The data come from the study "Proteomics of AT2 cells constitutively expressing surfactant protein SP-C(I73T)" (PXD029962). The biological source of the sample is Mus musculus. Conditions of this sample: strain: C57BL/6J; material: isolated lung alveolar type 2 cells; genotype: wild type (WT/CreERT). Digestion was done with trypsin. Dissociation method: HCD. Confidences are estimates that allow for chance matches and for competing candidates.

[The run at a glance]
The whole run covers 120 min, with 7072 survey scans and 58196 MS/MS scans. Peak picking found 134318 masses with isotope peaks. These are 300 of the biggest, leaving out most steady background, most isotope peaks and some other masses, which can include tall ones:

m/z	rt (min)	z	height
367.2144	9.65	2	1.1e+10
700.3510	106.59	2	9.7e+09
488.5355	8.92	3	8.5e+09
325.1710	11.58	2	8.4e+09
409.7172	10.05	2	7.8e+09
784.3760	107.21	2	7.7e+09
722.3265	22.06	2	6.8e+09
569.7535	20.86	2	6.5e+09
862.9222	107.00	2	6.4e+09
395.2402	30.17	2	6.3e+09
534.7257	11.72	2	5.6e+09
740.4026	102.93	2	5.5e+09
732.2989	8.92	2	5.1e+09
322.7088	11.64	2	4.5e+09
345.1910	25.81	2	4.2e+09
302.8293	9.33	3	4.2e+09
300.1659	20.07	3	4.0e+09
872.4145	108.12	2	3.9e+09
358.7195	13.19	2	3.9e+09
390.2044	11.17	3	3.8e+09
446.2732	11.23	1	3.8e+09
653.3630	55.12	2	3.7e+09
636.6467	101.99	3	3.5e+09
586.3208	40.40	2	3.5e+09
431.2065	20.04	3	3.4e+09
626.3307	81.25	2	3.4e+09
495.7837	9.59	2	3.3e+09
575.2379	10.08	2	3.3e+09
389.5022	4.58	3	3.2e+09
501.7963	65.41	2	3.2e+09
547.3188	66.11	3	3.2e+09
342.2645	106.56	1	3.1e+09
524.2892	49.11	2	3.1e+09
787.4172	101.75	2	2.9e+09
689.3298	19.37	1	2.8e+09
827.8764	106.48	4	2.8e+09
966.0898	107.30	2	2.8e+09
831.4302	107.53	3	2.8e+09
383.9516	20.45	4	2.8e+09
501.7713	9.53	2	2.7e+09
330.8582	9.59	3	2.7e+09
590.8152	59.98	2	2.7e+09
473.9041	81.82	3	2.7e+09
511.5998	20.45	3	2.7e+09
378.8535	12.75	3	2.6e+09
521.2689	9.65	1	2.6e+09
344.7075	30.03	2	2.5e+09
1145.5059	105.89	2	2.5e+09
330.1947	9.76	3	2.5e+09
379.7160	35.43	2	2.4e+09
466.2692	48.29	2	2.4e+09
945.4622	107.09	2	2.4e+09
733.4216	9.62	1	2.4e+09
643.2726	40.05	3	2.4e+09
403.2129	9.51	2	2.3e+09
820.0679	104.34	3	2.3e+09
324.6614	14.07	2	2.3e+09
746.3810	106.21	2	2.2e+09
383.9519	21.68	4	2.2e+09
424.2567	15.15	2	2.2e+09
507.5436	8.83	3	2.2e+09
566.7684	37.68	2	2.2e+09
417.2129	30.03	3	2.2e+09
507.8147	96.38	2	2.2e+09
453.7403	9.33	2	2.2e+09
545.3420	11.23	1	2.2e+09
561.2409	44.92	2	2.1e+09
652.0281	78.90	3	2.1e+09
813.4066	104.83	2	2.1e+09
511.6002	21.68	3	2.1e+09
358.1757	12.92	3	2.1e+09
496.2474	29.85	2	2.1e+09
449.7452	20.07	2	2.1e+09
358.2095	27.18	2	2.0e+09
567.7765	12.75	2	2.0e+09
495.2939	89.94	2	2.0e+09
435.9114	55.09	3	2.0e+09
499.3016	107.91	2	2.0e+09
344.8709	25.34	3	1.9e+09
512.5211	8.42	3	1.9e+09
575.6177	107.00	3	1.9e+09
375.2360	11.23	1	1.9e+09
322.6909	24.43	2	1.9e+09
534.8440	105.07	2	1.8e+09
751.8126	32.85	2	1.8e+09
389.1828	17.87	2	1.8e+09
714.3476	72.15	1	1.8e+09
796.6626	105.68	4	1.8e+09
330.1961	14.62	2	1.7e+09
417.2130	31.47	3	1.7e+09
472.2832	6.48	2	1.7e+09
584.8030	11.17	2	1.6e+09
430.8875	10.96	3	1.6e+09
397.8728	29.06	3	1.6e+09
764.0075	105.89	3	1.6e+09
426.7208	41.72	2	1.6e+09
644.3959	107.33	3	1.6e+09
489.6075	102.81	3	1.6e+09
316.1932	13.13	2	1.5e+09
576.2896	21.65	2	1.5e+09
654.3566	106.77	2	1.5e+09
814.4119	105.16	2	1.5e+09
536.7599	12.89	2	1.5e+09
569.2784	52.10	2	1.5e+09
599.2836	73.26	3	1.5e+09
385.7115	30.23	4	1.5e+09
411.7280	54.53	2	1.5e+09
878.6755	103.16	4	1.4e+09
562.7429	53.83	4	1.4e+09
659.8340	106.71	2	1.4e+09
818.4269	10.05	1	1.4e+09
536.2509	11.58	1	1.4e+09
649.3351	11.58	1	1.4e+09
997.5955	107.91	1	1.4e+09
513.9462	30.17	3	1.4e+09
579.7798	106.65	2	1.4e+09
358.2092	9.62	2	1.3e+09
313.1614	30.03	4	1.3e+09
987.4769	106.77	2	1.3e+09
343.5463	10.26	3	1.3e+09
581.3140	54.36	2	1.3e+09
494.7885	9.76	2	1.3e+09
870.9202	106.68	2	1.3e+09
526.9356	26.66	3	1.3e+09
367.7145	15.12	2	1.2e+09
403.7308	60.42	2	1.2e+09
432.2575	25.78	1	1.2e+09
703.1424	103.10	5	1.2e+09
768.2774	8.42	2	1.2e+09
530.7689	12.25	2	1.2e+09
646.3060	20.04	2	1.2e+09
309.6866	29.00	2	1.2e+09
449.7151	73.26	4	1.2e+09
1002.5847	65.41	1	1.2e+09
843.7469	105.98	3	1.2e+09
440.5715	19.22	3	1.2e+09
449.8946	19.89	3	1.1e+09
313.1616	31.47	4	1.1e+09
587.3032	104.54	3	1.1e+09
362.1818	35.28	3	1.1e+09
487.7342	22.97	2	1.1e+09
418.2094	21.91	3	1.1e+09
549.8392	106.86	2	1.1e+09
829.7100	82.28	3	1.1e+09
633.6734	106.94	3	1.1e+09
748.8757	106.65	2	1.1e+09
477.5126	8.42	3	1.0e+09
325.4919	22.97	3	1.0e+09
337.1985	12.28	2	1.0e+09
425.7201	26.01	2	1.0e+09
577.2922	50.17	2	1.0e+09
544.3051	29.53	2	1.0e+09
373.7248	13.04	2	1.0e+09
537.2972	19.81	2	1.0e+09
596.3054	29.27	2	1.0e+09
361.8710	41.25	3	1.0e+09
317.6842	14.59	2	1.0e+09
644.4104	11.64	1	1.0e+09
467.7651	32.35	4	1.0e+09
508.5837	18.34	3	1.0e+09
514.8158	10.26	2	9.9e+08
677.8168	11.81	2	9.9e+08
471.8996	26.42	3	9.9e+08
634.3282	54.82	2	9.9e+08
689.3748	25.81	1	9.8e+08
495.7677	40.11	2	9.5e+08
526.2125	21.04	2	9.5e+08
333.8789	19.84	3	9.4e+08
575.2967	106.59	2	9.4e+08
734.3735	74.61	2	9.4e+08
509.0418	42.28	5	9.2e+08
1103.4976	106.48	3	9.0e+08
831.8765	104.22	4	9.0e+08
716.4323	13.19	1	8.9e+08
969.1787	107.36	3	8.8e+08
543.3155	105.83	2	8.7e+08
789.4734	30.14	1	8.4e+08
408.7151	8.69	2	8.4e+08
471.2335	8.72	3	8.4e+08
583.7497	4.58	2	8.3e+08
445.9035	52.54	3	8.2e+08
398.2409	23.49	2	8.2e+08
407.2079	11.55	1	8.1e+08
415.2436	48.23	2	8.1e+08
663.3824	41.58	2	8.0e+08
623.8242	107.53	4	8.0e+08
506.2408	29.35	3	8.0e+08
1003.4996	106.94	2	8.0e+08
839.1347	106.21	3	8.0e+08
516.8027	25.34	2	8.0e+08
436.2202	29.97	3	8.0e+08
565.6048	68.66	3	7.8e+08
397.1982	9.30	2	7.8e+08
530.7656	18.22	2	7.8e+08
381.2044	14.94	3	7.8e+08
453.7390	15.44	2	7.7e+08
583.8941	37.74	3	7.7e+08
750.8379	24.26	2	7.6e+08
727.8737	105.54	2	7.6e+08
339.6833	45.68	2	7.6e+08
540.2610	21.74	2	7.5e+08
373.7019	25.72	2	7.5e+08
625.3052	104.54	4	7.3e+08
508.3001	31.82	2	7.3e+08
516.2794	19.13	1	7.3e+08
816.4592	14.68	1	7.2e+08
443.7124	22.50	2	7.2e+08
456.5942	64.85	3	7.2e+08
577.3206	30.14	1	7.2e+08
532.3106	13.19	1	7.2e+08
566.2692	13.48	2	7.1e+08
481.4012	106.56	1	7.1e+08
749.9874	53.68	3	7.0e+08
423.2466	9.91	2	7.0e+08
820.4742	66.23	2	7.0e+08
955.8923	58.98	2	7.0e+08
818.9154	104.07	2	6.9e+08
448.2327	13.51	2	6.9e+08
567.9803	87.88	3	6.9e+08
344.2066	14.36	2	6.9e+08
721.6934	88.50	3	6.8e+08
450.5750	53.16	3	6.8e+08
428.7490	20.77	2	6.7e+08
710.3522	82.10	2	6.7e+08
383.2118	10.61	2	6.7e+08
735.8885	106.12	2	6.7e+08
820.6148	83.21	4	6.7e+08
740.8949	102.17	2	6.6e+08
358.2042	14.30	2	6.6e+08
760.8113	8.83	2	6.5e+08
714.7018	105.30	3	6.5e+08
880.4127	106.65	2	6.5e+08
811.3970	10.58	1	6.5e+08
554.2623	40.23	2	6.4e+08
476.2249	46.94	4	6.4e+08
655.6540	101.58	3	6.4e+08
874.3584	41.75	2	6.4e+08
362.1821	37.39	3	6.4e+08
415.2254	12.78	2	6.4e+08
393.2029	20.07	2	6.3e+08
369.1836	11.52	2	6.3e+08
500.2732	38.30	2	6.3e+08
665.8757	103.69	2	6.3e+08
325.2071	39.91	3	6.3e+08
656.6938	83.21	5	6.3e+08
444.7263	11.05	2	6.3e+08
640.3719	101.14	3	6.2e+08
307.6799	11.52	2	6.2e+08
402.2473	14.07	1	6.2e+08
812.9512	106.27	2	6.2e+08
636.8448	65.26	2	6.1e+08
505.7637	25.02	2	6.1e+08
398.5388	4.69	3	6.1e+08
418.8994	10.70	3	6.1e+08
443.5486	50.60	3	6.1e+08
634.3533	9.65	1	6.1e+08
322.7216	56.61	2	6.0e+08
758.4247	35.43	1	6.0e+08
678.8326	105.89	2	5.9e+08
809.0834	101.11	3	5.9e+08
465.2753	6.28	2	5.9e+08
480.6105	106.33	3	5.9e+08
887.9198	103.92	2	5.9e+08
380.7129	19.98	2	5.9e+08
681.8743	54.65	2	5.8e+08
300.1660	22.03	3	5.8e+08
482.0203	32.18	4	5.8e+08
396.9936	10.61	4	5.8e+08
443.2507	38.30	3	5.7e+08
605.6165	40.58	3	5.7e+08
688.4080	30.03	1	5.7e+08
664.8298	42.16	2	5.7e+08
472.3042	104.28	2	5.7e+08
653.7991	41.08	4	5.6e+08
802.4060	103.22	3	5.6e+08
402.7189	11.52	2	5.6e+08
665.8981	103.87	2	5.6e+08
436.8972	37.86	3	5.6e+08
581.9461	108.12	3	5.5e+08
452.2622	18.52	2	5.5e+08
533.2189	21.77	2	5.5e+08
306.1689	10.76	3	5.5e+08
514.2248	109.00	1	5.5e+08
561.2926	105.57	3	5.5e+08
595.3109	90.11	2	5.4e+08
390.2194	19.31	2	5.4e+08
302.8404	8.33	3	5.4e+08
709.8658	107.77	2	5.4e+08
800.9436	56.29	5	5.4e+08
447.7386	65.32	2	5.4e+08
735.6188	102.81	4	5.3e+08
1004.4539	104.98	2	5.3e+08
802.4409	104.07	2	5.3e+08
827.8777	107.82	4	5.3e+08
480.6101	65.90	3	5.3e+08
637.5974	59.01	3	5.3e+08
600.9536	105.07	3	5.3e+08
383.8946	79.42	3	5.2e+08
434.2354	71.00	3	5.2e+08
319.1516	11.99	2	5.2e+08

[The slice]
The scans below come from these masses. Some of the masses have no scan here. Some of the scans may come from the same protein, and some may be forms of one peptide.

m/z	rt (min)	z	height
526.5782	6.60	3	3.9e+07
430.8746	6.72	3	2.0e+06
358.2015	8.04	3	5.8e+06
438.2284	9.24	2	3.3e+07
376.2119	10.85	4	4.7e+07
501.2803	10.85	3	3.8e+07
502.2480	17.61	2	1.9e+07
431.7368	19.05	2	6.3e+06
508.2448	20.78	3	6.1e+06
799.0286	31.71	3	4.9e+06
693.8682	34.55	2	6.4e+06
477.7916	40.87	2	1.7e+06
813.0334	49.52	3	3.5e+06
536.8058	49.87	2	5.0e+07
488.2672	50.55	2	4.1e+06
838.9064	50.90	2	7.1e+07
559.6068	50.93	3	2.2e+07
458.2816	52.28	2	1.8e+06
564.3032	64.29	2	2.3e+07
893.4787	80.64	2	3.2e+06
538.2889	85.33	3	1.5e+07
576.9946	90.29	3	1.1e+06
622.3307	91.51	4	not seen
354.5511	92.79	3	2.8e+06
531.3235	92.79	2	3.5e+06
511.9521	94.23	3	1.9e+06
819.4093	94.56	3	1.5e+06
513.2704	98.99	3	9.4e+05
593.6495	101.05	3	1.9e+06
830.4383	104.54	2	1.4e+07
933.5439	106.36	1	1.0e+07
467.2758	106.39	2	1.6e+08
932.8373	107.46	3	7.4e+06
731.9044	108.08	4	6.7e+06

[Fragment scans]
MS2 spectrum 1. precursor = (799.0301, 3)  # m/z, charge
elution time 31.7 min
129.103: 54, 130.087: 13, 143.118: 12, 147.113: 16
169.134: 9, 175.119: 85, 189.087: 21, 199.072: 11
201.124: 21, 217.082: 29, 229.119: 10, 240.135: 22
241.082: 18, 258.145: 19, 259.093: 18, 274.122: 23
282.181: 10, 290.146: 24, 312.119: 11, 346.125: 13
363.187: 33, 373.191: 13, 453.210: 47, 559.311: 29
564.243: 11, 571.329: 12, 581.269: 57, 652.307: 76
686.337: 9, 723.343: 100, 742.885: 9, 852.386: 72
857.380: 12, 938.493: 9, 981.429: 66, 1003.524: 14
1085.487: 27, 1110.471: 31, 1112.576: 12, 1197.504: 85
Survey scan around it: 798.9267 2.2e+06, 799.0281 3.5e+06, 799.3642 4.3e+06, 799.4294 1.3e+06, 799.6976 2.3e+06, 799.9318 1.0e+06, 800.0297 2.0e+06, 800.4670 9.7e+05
Proposed sequence: VEKEEAGGGGGGGISEEEAAQYDR, probability 0.99
Protein: SUMO-activating enzyme subunit 1 (Sae1, Q9R1T2)
Marked peaks: 175.119 y1 | 290.146 y2 | 453.210 y3 | 581.269 y4 | 652.307 y5 | 723.343 y6 | 852.386 y7 | 981.429 y8 | 1110.471 y9 | 1197.504 y10 | 229.119 b2 | 686.337 b6 | 1085.487 b13 | 564.243 y4-NH3 | 201.124 a2 | 189.087 internal SE-CO | 199.072 internal SE-H2O | 217.082 internal SE | 240.135 internal EK-H2O | 241.082 internal EE-H2O | 258.145 internal EK | 259.093 internal EE | 346.125 internal SEE

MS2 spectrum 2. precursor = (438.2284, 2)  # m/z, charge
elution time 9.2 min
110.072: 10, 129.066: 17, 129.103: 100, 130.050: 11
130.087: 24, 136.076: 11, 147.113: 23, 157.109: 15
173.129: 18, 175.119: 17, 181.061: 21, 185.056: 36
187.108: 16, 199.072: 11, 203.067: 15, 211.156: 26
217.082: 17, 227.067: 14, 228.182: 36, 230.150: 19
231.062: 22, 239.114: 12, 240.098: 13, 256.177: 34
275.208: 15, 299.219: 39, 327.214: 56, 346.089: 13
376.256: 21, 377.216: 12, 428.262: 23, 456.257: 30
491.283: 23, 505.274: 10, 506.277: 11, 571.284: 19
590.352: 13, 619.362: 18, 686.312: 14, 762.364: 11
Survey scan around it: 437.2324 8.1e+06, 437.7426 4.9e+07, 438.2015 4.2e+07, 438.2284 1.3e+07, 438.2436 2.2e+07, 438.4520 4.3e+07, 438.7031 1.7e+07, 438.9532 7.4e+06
Proposed sequence: LSAEEQAK, probability 0.75; or none of these, probability 0.25
Protein: Paired amphipathic helix protein Sin3a (Sin3a, Q60520), if the peptide is right
Marked peaks: 147.113 y1 | 762.364 y7 | 129.103 y1-H2O | 130.087 y1-NH3 | 173.129 a2

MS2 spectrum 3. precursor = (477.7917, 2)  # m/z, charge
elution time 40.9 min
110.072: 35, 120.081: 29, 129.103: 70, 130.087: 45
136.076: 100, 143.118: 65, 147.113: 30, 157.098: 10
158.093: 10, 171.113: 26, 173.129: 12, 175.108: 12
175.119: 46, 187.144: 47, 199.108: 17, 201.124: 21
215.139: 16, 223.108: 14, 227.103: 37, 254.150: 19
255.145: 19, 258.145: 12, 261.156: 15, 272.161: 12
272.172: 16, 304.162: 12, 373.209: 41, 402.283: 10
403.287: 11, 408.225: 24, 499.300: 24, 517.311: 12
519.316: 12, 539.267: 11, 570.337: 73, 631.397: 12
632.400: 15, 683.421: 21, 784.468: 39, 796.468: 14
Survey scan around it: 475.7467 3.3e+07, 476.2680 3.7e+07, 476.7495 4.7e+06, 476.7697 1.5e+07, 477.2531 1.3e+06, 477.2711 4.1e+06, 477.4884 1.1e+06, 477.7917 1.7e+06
Proposed sequence: AVTLAVQPR, probability 0.99
Protein: B-TFIID TATA-box binding protein associated factor 1 (Btaf1, E9QAE3)
Marked peaks: 175.119 y1 | 272.172 y2 | 499.300 y4 | 570.337 y5 | 784.468 y7 | 171.113 b2 | 272.161 b3 | 158.093 y1-NH3 | 255.145 y2-NH3 | 254.150 b3-H2O | 143.118 a2

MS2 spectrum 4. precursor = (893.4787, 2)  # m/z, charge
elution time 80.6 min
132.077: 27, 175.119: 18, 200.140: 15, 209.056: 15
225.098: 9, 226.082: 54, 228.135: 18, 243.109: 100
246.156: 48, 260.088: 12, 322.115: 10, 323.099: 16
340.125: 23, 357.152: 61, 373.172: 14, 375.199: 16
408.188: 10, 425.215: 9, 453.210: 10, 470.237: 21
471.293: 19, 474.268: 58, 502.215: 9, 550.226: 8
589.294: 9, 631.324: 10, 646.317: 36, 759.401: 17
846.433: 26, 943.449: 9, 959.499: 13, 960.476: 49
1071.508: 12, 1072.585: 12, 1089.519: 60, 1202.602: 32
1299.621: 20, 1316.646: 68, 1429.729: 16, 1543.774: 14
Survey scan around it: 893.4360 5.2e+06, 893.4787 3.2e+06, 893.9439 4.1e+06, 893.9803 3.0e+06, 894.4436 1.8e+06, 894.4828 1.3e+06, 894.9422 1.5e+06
Proposed sequence: ISGDLEVLAEKC[Carbamidomethyl]PNLK, probability 0.90
Protein: Acidic leucine-rich nuclear phosphoprotein 32 family member A (Anp32a, O35381) (or a close relative)
Marked peaks: 471.293 y4 | 631.324 y5 | 959.499 y8 | 1072.585 y9 | 373.172 b4
Another precursor seems to contribute: NQNINLENSLGDVEAR (2+), giving 175.119 y1 | 243.109 b2 | 246.156 y2 | 357.152 b3 | 375.199 y3 | 470.237 b4 | 474.268 y4 | 589.294 y5 | 646.317 y6 | 759.401 y7 | 846.433 y8 | 960.476 y9 | 1089.519 y10 | 1202.602 y11 | 1316.646 y12 | 1429.729 y13 | 1543.774 y14

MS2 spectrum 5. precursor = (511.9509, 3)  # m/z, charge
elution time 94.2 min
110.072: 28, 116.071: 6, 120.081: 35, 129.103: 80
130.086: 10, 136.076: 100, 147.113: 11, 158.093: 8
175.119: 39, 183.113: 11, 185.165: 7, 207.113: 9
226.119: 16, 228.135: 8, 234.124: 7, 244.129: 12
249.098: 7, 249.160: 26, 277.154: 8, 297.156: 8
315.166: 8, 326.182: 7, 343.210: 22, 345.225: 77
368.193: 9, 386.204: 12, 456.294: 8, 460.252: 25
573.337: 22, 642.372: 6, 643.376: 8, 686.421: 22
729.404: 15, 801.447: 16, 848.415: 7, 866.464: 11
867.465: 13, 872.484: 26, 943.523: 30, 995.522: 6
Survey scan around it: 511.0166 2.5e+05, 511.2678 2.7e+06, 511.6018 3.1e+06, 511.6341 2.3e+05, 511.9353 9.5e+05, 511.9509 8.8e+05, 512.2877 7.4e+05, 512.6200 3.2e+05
Proposed sequence: IYADKAADIIDGLR, probability 0.99
Protein: Paired amphipathic helix protein Sin3a (Sin3a, Q60520)
Marked peaks: 175.119 y1 | 345.225 y3 | 460.252 y4 | 573.337 y5 | 686.421 y6 | 801.447 y7 | 872.484 y8 | 943.523 y9 | 277.154 b2 | 848.415 b8 | 158.093 y1-NH3 | 249.160 a2 | 244.129 internal DK | 315.166 internal ADK | 386.204 internal ADKA | 136.076 immonium Y

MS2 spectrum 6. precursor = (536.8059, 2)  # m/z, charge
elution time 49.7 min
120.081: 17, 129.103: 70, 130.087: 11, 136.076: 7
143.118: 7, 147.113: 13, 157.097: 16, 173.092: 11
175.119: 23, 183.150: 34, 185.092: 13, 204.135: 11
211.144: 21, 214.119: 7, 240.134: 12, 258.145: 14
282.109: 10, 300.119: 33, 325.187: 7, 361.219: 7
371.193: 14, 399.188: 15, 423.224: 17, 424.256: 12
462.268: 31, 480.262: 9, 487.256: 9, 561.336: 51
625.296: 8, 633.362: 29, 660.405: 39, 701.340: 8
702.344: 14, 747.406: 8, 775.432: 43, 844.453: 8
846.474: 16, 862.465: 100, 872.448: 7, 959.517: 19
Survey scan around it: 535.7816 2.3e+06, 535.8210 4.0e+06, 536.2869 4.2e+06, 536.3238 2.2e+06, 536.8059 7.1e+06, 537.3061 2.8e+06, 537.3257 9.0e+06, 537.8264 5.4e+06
Proposed sequence: LPSDVVTSVR, probability 0.99
Protein: Ornithine aminotransferase, mitochondrial (Oat, P29758)
Marked peaks: 175.119 y1 | 361.219 y3 | 462.268 y4 | 561.336 y5 | 660.405 y6 | 775.432 y7 | 862.465 y8 | 959.517 y9 | 480.262 y9 2+ | 211.144 b2 | 844.453 y8-H2O | 423.224 y8-NH3 2+ | 183.150 a2 | 157.097 internal PS-CO | 185.092 internal PS | 282.109 internal PSD-H2O | 300.119 internal PSD | 399.188 internal PSDV

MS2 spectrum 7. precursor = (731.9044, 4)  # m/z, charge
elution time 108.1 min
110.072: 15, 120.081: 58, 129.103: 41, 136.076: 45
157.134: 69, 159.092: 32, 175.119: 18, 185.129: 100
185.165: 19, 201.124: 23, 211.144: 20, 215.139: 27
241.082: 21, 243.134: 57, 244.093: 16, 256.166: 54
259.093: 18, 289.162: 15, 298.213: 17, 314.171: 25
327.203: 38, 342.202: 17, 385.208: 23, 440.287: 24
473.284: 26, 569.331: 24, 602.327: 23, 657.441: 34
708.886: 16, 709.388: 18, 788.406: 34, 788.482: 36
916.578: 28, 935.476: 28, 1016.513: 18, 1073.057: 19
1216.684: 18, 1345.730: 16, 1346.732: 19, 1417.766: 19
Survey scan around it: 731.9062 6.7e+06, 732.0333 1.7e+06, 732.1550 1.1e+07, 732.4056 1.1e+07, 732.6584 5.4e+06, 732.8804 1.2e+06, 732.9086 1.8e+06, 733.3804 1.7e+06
Proposed sequence: IAIAALEVLEEENLAENADKMGAILRK, probability 0.90
Protein: Ornithine aminotransferase, mitochondrial (Oat, P29758)
Marked peaks: 657.441 y6 | 788.482 y7 | 916.578 y8 | 1216.684 y11 | 1345.730 y12 | 708.886 y13 2+ | 185.129 b2 | 298.213 b3 | 440.287 b5 | 129.103 y1-H2O | 157.134 a2 | 256.166 internal AIA | 314.171 internal ALE | 327.203 internal AIAA | 342.202 internal LEV | 385.208 internal AALE | 709.388 y13 2+ M+1 | 1346.732 y12 M+1

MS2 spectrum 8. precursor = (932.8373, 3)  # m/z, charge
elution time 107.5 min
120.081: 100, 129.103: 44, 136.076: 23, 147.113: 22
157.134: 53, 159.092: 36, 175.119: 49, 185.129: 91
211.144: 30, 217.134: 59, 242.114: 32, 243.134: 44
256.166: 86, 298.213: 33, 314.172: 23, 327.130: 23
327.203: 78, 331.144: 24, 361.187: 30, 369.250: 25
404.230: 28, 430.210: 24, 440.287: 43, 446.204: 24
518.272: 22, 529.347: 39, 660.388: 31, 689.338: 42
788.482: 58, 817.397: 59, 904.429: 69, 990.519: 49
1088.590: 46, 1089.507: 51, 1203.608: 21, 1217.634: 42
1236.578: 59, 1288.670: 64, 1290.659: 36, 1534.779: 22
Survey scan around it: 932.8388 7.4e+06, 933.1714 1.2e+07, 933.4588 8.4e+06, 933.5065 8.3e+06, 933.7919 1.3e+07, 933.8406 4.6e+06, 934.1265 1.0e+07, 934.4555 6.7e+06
Relative to scan 7, the neutral mass is about 128.10 Da lighter. The peaks in common include scan 7's b2, b3 and b5. Moved by the same mass: scan 7's y6 to 529.347 (y5 here), y7 to 660.388 (y6 here), y8 to 788.482 (y7 here), y11 to 1088.590 (y10 here), y12 to 1217.634 (y11 here).
Proposed sequence: IAIAALEVLEEENLAENADKMGAILR, probability 0.90
Protein: Ornithine aminotransferase, mitochondrial (Oat, P29758)
Marked peaks: 175.119 y1 | 529.347 y5 | 660.388 y6 | 788.482 y7 | 1088.590 y10 | 1217.634 y11 | 1288.670 y12 | 185.129 b2 | 298.213 b3 | 369.250 b4 | 440.287 b5 | 157.134 a2 | 256.166 internal AIA | 314.172 internal ALE | 327.203 internal AIAA
Another precursor seems to contribute: SGPFGQIFRPDNFVFGQSGAGNNWAK (3+), giving 147.113 y1 | 242.114 b3 | 404.230 y3 | 446.204 b5 | 518.272 y4 | 689.338 y6 | 817.397 y8 | 904.429 y9 | 990.519 b9 | 1089.507 y11 | 1236.578 y12

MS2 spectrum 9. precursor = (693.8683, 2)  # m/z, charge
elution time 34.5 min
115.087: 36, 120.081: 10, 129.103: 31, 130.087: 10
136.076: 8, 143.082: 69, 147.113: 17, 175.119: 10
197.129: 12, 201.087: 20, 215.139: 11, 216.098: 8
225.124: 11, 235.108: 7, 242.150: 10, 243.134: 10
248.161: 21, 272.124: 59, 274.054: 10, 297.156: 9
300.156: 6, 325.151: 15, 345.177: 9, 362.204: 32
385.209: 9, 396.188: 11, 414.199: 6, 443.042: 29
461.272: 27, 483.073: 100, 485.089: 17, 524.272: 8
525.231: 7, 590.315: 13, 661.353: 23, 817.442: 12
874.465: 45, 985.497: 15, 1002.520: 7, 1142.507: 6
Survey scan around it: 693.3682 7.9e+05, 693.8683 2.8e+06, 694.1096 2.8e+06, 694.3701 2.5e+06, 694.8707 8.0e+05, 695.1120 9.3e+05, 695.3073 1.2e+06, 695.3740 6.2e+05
Proposed sequence: AAELQGGVAEVNTK, probability 0.99
Protein: Testis specific 10 (Tsga10, A0A668KLF4)
Marked peaks: 147.113 y1 | 248.161 y2 | 362.204 y3 | 461.272 y4 | 590.315 y5 | 661.353 y6 | 817.442 y8 | 874.465 y9 | 1002.520 y10 | 143.082 b2 | 272.124 b3 | 385.209 b4 | 129.103 y1-H2O | 130.087 y1-NH3 | 345.177 y3-NH3 | 985.497 y10-NH3 | 115.087 a2 | 201.087 internal AE | 215.139 internal EL-CO | 216.098 internal NT | 225.124 internal EL-H2O | 242.150 internal LQ | 243.134 internal EL | 300.156 internal VAE | 414.199 internal AEVN

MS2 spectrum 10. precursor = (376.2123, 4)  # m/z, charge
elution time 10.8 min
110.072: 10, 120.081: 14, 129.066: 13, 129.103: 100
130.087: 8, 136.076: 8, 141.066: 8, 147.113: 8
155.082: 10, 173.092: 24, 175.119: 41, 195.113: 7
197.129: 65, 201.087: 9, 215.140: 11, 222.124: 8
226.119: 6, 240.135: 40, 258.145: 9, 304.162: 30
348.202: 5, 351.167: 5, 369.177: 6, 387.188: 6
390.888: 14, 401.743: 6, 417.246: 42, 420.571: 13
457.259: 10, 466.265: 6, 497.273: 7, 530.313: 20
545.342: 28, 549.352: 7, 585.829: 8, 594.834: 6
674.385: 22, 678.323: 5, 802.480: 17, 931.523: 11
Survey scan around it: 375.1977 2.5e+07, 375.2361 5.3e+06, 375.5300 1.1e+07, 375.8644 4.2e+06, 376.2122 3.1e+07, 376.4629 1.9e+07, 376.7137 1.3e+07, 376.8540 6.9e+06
Proposed sequence: EEVTQLKERLEK, probability 0.90
Marked peaks: 147.113 y1 | 545.342 y4 | 674.385 y5 | 802.480 y6 | 401.743 y6 2+ | 129.103 y1-H2O | 130.087 y1-NH3 | 258.145 y2-H2O

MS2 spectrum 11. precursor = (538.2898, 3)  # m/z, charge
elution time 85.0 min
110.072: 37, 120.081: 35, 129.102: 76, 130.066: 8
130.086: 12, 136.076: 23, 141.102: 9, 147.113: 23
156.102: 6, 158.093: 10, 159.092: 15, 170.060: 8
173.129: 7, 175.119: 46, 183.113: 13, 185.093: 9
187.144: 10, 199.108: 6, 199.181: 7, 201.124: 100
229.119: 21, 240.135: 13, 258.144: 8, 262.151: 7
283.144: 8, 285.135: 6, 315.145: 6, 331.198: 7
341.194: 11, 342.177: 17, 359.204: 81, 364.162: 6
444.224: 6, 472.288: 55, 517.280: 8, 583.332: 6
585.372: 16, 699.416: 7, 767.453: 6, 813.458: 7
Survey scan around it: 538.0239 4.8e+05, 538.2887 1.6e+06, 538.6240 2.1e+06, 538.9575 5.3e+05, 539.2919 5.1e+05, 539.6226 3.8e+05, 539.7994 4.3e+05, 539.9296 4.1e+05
Proposed sequence: DLEKWQNNLLPSR, probability 0.99
Protein: Small ribosomal subunit protein uS8 (Rps15a, P62245)
Marked peaks: 175.119 y1 | 262.151 y2 | 359.204 y3 | 472.288 y4 | 585.372 y5 | 699.416 y6 | 813.458 y7 | 229.119 b2 | 158.093 y1-NH3 | 341.194 y3-H2O | 342.177 y3-NH3 | 201.124 a2 | 185.093 internal PS | 240.135 internal EK-H2O | 258.144 internal EK | 315.145 internal WQ | 444.224 internal EKW | 159.092 immonium W

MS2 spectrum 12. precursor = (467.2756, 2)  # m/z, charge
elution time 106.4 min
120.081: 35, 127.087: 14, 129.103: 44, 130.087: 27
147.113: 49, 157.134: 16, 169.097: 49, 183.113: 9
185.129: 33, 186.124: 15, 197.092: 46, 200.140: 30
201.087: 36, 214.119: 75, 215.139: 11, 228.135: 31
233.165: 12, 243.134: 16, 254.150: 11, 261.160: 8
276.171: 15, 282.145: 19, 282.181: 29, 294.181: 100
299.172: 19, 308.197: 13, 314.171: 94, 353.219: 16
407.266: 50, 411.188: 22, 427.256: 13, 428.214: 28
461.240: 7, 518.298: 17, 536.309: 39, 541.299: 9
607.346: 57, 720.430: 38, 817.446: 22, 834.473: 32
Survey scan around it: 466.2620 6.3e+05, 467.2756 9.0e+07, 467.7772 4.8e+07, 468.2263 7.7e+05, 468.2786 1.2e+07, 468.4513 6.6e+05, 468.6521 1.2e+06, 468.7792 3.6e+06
Proposed sequence: VNLAELFK, probability 0.99
Protein: Peroxiredoxin-5, mitochondrial (Prdx5, P99029)
Marked peaks: 147.113 y1 | 294.181 y2 | 407.266 y3 | 536.309 y4 | 607.346 y5 | 720.430 y6 | 834.473 y7 | 214.119 b2 | 129.103 y1-H2O | 130.087 y1-NH3 | 276.171 y2-H2O | 518.298 y4-H2O | 817.446 y7-NH3 | 197.092 b2-NH3 | 186.124 a2 | 157.134 internal LA-CO | 185.129 internal LA | 200.140 internal NL-CO | 201.087 internal AE | 215.139 internal EL-CO | 228.135 internal NL | 233.165 internal LF-CO | 243.134 internal EL | 261.160 internal LF | 299.172 internal NLA | 314.171 internal LAE | 427.256 internal LAEL | 428.214 internal NLAE | 461.240 internal AELF | 120.081 immonium F

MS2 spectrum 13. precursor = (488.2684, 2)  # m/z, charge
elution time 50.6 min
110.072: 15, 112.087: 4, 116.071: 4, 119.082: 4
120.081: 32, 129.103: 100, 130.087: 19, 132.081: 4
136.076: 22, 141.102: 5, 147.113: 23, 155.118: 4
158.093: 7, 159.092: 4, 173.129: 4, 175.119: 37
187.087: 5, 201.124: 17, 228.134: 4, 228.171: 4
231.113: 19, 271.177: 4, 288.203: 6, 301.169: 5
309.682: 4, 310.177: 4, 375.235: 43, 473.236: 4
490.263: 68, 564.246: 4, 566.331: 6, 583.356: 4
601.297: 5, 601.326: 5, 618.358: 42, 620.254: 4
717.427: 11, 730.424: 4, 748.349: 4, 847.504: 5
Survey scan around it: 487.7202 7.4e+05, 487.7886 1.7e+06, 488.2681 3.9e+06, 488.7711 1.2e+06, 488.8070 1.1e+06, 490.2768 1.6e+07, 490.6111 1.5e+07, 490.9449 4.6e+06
Proposed sequence: [Gln->pyro-Glu]-QFVKDSIR, probability 0.99
Protein: Protein transport protein Sec61 subunit gamma (Sec61g, P60060)
Marked peaks: 175.119 y1 | 288.203 y2 | 375.235 y3 | 490.263 y4 | 618.358 y5 | 309.682 y5 2+ | 717.427 y6 | 601.297 b5 | 158.093 y1-NH3 | 271.177 y2-NH3 | 473.236 y4-NH3 | 601.326 y5-NH3 | 301.169 y5-NH3 2+ | 231.113 a2 | 173.129 internal SI-CO | 201.124 internal SI | 228.171 internal VK | 112.087 immonium R-NH3 | 120.081 immonium F

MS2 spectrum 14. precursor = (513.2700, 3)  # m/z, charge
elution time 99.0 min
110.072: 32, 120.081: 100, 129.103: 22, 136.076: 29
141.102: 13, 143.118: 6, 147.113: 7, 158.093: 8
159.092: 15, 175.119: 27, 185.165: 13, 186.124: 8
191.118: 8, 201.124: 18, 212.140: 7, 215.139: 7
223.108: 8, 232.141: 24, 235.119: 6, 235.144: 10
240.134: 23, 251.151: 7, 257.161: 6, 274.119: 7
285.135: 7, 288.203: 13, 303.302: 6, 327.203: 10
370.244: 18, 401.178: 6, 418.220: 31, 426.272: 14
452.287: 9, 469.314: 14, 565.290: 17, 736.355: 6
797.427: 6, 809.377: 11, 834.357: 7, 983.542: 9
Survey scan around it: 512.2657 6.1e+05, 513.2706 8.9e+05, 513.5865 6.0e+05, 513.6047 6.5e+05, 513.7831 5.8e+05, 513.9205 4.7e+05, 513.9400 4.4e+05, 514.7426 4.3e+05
Proposed sequence: [Carbamidomethyl]-AKIVFADGNFWGR, probability 0.55; or AK[Carbamidomethyl]IVFADGNFWGR, probability 0.20; or none of these, probability 0.25
Too few site-determining ions to place the modification firmly.
Protein: Ornithine aminotransferase, mitochondrial (Oat, P29758), if the peptide is right
Marked peaks (first sequence): 175.119 y1 | 232.141 y2 | 418.220 y3 | 565.290 y4 | 736.355 y6 | 257.161 b2 | 370.244 b3 | 469.314 b4 | 158.093 y1-NH3 | 834.357 y7-NH3 | 240.134 b2-NH3 | 120.081 b2-H2O 2+ | 452.287 b4-NH3 | 159.092 immonium W

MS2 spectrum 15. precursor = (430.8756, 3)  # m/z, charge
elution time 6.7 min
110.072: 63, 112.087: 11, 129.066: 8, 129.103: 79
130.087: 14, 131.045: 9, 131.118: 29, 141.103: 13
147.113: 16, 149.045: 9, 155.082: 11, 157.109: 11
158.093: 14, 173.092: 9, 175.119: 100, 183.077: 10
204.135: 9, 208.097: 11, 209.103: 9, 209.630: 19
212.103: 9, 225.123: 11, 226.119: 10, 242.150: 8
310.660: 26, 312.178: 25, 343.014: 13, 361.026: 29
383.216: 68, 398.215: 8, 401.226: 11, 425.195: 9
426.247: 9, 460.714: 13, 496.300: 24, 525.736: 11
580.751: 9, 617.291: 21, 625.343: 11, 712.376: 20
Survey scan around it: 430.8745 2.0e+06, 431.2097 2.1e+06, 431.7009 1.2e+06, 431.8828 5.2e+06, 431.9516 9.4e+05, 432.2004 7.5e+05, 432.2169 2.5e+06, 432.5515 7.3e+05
Proposed sequence: LQEAGGDSDSRR, probability 0.99
Protein: Nephrocystin-4 (Nphp4, P59240)
Marked peaks: 175.119 y1 | 209.630 y3 2+ | 310.660 y5 2+ | 425.195 y8 2+ | 460.714 y9 2+ | 242.150 b2 | 157.109 y1-H2O | 158.093 y1-NH3 | 401.226 y3-NH3 | 580.751 y11-NH3 2+ | 225.123 b2-NH3 | 112.087 immonium R-NH3

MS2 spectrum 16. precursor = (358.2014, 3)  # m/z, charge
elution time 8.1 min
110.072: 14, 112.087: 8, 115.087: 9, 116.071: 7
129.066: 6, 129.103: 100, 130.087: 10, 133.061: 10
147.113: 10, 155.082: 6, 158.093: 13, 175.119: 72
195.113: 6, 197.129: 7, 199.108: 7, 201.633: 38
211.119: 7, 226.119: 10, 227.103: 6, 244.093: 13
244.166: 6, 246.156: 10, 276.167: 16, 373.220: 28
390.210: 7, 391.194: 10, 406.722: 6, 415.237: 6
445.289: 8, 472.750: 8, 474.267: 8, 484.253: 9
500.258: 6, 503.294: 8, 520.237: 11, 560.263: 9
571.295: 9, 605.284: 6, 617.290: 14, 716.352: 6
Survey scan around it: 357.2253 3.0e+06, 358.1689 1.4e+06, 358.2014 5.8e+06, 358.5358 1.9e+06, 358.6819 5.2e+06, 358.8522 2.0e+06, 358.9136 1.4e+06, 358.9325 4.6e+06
Proposed sequence: KDQLADARR, probability 0.99
Protein: DNA topoisomerase 1 (Top1, Q04750)
Marked peaks: 175.119 y1 | 201.633 y3 2+ | 415.237 y7 2+ | 472.750 y8 2+ | 158.093 y1-NH3 | 500.258 y4-NH3 | 571.295 y5-NH3 | 406.722 y7-NH3 2+ | 226.119 b2-H2O | 227.103 b2-NH3 | 112.087 immonium R-NH3

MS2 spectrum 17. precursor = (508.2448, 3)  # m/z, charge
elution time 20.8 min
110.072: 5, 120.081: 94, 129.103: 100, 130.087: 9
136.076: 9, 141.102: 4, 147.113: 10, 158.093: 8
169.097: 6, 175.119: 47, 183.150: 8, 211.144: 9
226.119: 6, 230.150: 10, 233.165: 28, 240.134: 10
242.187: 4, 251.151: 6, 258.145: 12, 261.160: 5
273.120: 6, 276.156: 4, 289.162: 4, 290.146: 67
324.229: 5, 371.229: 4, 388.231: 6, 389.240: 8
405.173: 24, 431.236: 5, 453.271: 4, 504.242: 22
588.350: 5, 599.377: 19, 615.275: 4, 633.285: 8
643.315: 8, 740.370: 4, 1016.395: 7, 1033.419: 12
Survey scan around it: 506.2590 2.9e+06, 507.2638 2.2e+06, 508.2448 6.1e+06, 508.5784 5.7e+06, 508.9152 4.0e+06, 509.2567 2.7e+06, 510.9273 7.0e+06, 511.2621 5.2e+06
Proposed sequence: FLTKGDNNEVDDR, probability 0.99
Protein: Signal peptidase complex catalytic subunit SEC11C (Sec11c, Q9D8V7)
Marked peaks: 175.119 y1 | 290.146 y2 | 405.173 y3 | 504.242 y4 | 633.285 y5 | 1033.419 y9 | 261.160 b2 | 158.093 y1-NH3 | 273.120 y2-NH3 | 615.275 y5-H2O | 1016.395 y9-NH3 | 233.165 a2 | 230.150 internal TK | 120.081 immonium F

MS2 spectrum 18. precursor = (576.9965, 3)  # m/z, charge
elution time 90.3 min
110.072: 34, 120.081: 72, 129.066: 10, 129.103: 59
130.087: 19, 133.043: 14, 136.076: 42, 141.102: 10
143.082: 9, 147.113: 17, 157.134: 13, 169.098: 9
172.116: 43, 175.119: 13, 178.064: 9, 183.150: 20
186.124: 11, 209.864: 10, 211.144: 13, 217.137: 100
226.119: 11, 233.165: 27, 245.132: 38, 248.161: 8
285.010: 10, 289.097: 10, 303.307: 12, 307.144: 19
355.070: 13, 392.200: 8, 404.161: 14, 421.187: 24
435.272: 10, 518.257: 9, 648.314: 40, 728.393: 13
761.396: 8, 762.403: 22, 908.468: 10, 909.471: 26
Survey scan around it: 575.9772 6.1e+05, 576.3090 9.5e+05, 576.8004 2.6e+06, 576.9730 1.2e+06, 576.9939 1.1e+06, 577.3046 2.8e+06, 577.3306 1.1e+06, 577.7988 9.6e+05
Proposed sequence: ALLHPLLQDPIEQNK, probability 0.90
Protein: Nephrocystin-4 (Nphp4, P59240)
Marked peaks: 147.113 y1 | 518.257 y4 | 728.393 y6 | 435.272 b4 | 129.103 y1-H2O | 130.087 y1-NH3 | 157.134 a2 | 110.072 immonium H

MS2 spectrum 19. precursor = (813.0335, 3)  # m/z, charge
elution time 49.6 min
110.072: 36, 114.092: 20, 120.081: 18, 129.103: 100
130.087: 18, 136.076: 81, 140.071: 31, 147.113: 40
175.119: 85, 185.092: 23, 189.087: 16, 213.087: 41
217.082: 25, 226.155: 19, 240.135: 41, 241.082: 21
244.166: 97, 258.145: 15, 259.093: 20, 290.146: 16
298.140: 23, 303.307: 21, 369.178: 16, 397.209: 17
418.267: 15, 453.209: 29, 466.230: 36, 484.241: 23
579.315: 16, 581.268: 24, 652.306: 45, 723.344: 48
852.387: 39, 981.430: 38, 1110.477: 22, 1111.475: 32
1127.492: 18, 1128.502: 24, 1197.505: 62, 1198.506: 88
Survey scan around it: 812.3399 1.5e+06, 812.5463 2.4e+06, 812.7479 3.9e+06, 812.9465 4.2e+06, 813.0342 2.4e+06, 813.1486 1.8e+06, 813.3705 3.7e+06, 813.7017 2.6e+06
Relative to scan 1, this peptide measures about 42.01 Da heavier. The peaks in common include scan 1's y3, y4, y5, y6, y7, y8, y9 and y10. Shifted by that mass: scan 1's b13 to 1127.492.
Proposed sequence: [Acetyl]-VEKEEAGGGGGGGISEEEAAQYDR, probability 0.90
Protein: SUMO-activating enzyme subunit 1 (Sae1, Q9R1T2)
Marked peaks: 175.119 y1 | 290.146 y2 | 453.209 y3 | 581.268 y4 | 652.306 y5 | 723.344 y6 | 852.387 y7 | 981.430 y8 | 1110.477 y9 | 1197.505 y10 | 1127.492 b13 | 114.092 a1 | 240.135 internal GIS-H2O | 258.145 internal GIS | 136.076 immonium Y | 1128.502 b13 M+1 | 1198.506 y10 M+1

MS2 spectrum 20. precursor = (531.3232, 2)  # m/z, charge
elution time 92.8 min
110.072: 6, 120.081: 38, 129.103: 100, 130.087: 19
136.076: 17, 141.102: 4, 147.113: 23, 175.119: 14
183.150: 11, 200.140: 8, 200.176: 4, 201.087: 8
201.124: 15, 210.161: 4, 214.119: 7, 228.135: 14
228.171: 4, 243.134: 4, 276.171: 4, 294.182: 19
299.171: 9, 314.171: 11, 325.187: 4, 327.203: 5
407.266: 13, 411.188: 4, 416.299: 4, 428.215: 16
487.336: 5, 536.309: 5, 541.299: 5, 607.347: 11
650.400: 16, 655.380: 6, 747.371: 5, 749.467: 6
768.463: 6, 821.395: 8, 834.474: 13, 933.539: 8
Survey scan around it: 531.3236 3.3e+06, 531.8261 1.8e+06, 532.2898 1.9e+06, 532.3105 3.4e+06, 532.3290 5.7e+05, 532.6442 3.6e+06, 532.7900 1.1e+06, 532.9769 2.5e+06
Compared with scan 12, the neutral mass is about 128.10 Da heavier. The peaks in common include that scan's y1, y2, y3, y4, y5 and y7.
Proposed sequence: KVNLAELFK, probability 0.99
Protein: Peroxiredoxin-5, mitochondrial (Prdx5, P99029)
Marked peaks: 147.113 y1 | 294.182 y2 | 407.266 y3 | 536.309 y4 | 607.347 y5 | 834.474 y7 | 933.539 y8 | 228.171 b2 | 655.380 b6 | 768.463 b7 | 129.103 y1-H2O | 130.087 y1-NH3 | 276.171 y2-H2O | 210.161 b2-H2O | 325.187 b3-NH3 | 200.176 a2 | 299.171 internal NLA | 314.171 internal LAE | 327.203 internal VNL | 428.215 internal NLAE | 120.081 immonium F

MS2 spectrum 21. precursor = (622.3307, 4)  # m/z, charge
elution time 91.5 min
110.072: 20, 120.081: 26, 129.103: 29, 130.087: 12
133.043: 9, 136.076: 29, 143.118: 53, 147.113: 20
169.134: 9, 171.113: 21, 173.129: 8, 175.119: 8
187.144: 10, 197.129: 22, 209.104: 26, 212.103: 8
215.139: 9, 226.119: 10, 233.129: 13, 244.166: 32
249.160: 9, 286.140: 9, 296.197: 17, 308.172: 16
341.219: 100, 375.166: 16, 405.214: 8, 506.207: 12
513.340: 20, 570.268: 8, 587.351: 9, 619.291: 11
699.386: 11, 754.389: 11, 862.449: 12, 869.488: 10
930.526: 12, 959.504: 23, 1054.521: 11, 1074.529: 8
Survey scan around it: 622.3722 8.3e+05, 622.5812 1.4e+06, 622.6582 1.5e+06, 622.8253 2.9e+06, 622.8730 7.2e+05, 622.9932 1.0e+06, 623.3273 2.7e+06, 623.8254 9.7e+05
Proposed sequence: AHVFDLAVNKYEAIC[Carbamidomethyl]NQPVVAK, probability 0.90
Protein: Dynein axonemal intermediate chain 1 (Dnai1, Q8C0M8)
Marked peaks: 147.113 y1 | 513.340 y5 | 209.104 b2 | 308.172 b3 | 570.268 b5 | 754.389 b7 | 129.103 y1-H2O | 130.087 y1-NH3 | 296.197 internal PVV | 110.072 immonium H | 120.081 immonium F | 133.043 immonium C(cam) | 136.076 immonium Y
Another precursor seems to contribute: GLDPYNMLPPK (2+), giving 171.113 b2 | 244.166 y2 | 286.140 b3 | 341.219 y3 | 699.386 y6 | 862.449 y7 | 959.504 y8 | 1074.529 y9

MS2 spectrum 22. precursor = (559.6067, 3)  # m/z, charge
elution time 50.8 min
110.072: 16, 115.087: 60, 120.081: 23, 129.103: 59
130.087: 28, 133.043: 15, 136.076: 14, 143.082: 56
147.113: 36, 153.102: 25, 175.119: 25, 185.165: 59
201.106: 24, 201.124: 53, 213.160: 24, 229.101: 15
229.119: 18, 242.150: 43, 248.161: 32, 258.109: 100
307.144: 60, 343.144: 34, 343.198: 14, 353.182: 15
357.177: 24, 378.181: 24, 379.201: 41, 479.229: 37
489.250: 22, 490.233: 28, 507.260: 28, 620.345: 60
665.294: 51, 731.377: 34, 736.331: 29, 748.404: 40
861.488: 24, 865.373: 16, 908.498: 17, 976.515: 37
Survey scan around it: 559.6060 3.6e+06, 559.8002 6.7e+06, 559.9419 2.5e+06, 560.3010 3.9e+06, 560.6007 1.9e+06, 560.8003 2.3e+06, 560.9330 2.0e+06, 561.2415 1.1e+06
Proposed sequence: VLPMNTGVEAGETAC[Carbamidomethyl]K, probability 0.99
Protein: Ornithine aminotransferase, mitochondrial (Oat, P29758)
Marked peaks: 147.113 y1 | 307.144 y2 | 378.181 y3 | 479.229 y4 | 665.294 y6 | 736.331 y7 | 865.373 y8 | 213.160 b2 | 129.103 y1-H2O | 130.087 y1-NH3 | 185.165 a2 | 343.144 internal PMN | 357.177 internal GVEA | 133.043 immonium C(cam)
Another precursor seems to contribute: AADLQIQMTK (2+), giving 143.082 b2 | 248.161 y2 | 258.109 b3 | 379.201 y3 | 507.260 y4 | 620.345 y5 | 748.404 y6 | 861.488 y7 | 976.515 y8

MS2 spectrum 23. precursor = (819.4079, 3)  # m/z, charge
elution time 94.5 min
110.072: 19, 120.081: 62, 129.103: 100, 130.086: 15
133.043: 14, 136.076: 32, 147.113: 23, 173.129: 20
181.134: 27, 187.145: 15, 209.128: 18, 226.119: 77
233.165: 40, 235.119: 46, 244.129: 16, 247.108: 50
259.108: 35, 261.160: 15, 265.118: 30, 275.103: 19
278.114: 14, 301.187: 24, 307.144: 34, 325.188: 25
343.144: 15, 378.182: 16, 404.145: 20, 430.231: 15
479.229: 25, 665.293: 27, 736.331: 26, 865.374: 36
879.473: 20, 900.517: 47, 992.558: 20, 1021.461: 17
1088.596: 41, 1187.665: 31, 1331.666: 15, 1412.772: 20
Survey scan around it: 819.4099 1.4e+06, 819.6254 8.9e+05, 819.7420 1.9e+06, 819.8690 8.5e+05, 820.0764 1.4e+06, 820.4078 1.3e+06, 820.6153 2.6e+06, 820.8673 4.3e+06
Relative to scan 22, the neutral mass is about 779.40 Da heavier. Shared peaks include scan 22's y1, y2, y3, y4, y6, y7 and y8. Shifted by that mass: scan 22's b2 to 992.558 (b8 here).
Proposed sequence: LFNYNKVLPMNTGVEAGETAC[Carbamidomethyl]K, probability 0.99
Protein: Ornithine aminotransferase, mitochondrial (Oat, P29758)
Marked peaks: 147.113 y1 | 307.144 y2 | 378.182 y3 | 479.229 y4 | 665.293 y6 | 736.331 y7 | 865.374 y8 | 1021.461 y10 | 261.160 b2 | 879.473 b7 | 992.558 b8 | 129.103 y1-H2O | 130.086 y1-NH3 | 233.165 a2 | 343.144 internal PMN | 120.081 immonium F | 133.043 immonium C(cam) | 136.076 immonium Y

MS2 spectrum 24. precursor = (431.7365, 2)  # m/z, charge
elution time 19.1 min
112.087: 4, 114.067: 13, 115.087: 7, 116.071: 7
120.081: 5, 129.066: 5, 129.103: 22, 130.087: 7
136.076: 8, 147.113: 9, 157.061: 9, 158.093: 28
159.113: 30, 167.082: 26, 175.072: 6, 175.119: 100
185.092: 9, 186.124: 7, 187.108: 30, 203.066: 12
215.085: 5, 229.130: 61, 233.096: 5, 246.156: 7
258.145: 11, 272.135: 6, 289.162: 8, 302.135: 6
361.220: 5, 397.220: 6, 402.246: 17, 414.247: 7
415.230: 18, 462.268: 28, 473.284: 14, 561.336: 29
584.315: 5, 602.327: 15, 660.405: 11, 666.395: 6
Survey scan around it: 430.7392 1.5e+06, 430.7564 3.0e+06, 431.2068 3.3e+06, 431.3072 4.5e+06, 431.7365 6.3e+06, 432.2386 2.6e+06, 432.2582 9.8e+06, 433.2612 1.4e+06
Compared with scan 6, the neutral mass is about 210.14 Da lighter. Shared peaks include scan 6's y1, y3, y4, y5 and y6.
Proposed sequence: SDVVTSVR, probability 0.99
Protein: Ornithine aminotransferase, mitochondrial (Oat, P29758)
Marked peaks: 175.119 y1 | 361.220 y3 | 462.268 y4 | 561.336 y5 | 660.405 y6 | 203.066 b2 | 302.135 b3 | 158.093 y1-NH3 | 175.072 a2 | 112.087 immonium R-NH3

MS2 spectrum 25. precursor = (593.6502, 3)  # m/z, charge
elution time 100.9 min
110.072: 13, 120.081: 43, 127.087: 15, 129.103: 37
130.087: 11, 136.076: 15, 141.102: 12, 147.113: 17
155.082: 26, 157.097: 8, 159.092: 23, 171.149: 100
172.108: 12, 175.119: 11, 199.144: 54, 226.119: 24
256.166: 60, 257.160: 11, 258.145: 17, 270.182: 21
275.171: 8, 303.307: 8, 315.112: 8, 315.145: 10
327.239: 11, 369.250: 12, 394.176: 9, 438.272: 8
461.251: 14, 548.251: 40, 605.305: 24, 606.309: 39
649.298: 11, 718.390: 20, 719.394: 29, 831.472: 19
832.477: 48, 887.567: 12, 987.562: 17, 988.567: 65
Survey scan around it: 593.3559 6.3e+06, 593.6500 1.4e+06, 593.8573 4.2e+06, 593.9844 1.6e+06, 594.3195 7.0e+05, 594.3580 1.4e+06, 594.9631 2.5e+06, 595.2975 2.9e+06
Proposed sequence: K[Carbamidomethyl]GVLFGVPGAFTPGC[Carbamidomethyl]SK, probability 0.15; or [Carbamidomethyl]-KGVLFGVPGAFTPGC[Carbamidomethyl]SK, probability 0.15; or none of these, probability 0.70
Too few site-determining ions to place the modification firmly.
Protein: Peroxiredoxin-5, mitochondrial (Prdx5, P99029), if the peptide is right
Marked peaks (first sequence): 147.113 y1 | 394.176 y3 | 548.251 y5 | 649.298 y6 | 129.103 y1-H2O | 130.087 y1-NH3 | 226.119 b2-NH3 | 438.272 b4-NH3 | 120.081 immonium F

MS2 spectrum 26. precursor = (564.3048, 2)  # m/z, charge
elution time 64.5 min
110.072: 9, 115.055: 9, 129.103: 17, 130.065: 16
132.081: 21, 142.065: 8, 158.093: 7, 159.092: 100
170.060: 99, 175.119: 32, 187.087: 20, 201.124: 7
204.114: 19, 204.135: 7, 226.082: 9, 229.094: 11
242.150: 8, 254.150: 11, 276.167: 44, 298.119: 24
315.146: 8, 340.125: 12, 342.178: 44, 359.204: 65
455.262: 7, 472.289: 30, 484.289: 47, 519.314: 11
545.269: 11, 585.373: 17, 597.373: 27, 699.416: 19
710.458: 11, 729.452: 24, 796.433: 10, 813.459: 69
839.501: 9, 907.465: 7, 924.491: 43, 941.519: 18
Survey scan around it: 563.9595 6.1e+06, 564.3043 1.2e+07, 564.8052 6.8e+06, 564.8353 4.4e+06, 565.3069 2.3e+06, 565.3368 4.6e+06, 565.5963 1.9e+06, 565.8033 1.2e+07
Relative to scan 11, the neutral mass is about 485.25 Da lighter. The peaks in common include that scan's y1, y3, y4, y5, y6 and y7.
Proposed sequence: WQNNLLPSR, probability 0.99
Protein: Small ribosomal subunit protein uS8 (Rps15a, P62245)
Marked peaks: 175.119 y1 | 359.204 y3 | 472.289 y4 | 585.373 y5 | 699.416 y6 | 813.459 y7 | 941.519 y8 | 315.146 b2 | 158.093 y1-NH3 | 342.178 y3-NH3 | 455.262 y4-NH3 | 796.433 y7-NH3 | 924.491 y8-NH3 | 298.119 b2-NH3 | 229.094 internal NN | 159.092 immonium W

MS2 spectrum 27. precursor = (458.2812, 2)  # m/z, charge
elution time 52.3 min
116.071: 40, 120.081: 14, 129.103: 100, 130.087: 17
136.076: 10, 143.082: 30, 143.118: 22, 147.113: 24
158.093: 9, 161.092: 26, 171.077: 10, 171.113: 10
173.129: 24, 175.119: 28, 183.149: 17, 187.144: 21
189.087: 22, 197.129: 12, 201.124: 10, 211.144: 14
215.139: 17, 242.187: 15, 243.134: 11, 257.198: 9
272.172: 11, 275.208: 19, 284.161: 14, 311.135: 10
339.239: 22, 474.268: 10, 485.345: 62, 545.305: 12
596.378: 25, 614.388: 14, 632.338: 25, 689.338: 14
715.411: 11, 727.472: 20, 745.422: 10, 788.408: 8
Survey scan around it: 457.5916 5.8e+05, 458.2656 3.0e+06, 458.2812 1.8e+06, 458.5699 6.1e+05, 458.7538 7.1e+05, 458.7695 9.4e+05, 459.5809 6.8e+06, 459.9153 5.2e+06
Proposed sequence: STIEPLKK, probability 0.99
Protein: Acidic leucine-rich nuclear phosphoprotein 32 family member A (Anp32a, O35381)
Marked peaks: 147.113 y1 | 275.208 y2 | 485.345 y4 | 614.388 y5 | 727.472 y6 | 189.087 b2 | 129.103 y1-H2O | 130.087 y1-NH3 | 257.198 y2-H2O | 596.378 y5-H2O | 171.077 b2-H2O | 284.161 b3-H2O | 161.092 a2 | 339.239 internal PLK

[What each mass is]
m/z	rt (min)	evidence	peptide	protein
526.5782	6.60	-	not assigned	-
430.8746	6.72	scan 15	LQEAGGDSDSRR	Nphp4
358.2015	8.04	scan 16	KDQLADARR	Top1
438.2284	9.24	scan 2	LSAEEQAK (uncertain)	Sin3a, if the peptide is right
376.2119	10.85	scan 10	EEVTQLKERLEK	-
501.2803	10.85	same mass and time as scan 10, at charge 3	EEVTQLKERLEK	-
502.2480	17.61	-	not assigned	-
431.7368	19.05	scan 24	SDVVTSVR	Oat
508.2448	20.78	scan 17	FLTKGDNNEVDDR	Sec11c
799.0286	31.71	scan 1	VEKEEAGGGGGGGISEEEAAQYDR	Sae1
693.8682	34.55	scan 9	AAELQGGVAEVNTK	Tsga10
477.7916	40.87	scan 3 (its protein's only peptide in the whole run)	AVTLAVQPR	Btaf1 (rests on one peptide)
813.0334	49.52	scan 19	[Acetyl]-VEKEEAGGGGGGGISEEEAAQYDR	Sae1
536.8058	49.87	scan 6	LPSDVVTSVR	Oat
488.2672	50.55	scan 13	[Gln->pyro-Glu]-QFVKDSIR	Sec61g
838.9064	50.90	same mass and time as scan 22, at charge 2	VLPMNTGVEAGETAC[Carbamidomethyl]K	Oat
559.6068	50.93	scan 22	VLPMNTGVEAGETAC[Carbamidomethyl]K	Oat
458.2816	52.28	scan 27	STIEPLKK	Anp32a
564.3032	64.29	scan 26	WQNNLLPSR	Rps15a
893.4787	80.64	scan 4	ISGDLEVLAEKC[Carbamidomethyl]PNLK	Anp32a (or a close relative)
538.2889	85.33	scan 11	DLEKWQNNLLPSR	Rps15a
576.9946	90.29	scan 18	ALLHPLLQDPIEQNK	Nphp4
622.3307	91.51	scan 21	AHVFDLAVNKYEAIC[Carbamidomethyl]NQPVVAK	Dnai1
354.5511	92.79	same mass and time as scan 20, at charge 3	KVNLAELFK	Prdx5
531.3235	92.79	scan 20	KVNLAELFK	Prdx5
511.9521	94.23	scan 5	IYADKAADIIDGLR	Sin3a
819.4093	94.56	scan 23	LFNYNKVLPMNTGVEAGETAC[Carbamidomethyl]K	Oat
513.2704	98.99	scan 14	[Carbamidomethyl]-AKIVFADGNFWGR (uncertain)	Oat, if the peptide is right
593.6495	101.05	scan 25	K[Carbamidomethyl]GVLFGVPGAFTPGC[Carbamidomethyl]SK (only a guess)	Prdx5, if the peptide is right
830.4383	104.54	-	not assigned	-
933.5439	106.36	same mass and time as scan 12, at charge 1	VNLAELFK	Prdx5
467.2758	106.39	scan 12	VNLAELFK	Prdx5
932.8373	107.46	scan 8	IAIAALEVLEEENLAENADKMGAILR	Oat
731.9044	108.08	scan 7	IAIAALEVLEEENLAENADKMGAILRK	Oat

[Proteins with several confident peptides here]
- Scans 4 and 27: 2 peptides of Acidic leucine-rich nuclear phosphoprotein 32 family member A (Anp32a, O35381). These scans cover residues 76-91 and 104-111 of its 247 residues. 1 of the peptides could also come from a close relative.
- Scans 6, 7, 8, 22, 23 and 24: 6 peptides of Ornithine aminotransferase, mitochondrial (Oat, P29758). These scans cover residues 130-151, 332-358 and 363-372 of its 439 residues. Scan 14 may belong here too.
- Scans 11 and 26: 2 peptides of Small ribosomal subunit protein uS8 (Rps15a, P62245). These scans cover residues 85-97 of its 130 residues.
- Scans 12 and 20: 2 peptides of Peroxiredoxin-5, mitochondrial (Prdx5, P99029). These scans cover residues 71-79 of its 210 residues. Scan 25 may belong here too.
- Scans 15 and 18: 2 peptides of Nephrocystin-4 (Nphp4, P59240). These scans cover residues 164-178 and 923-934 of its 1425 residues.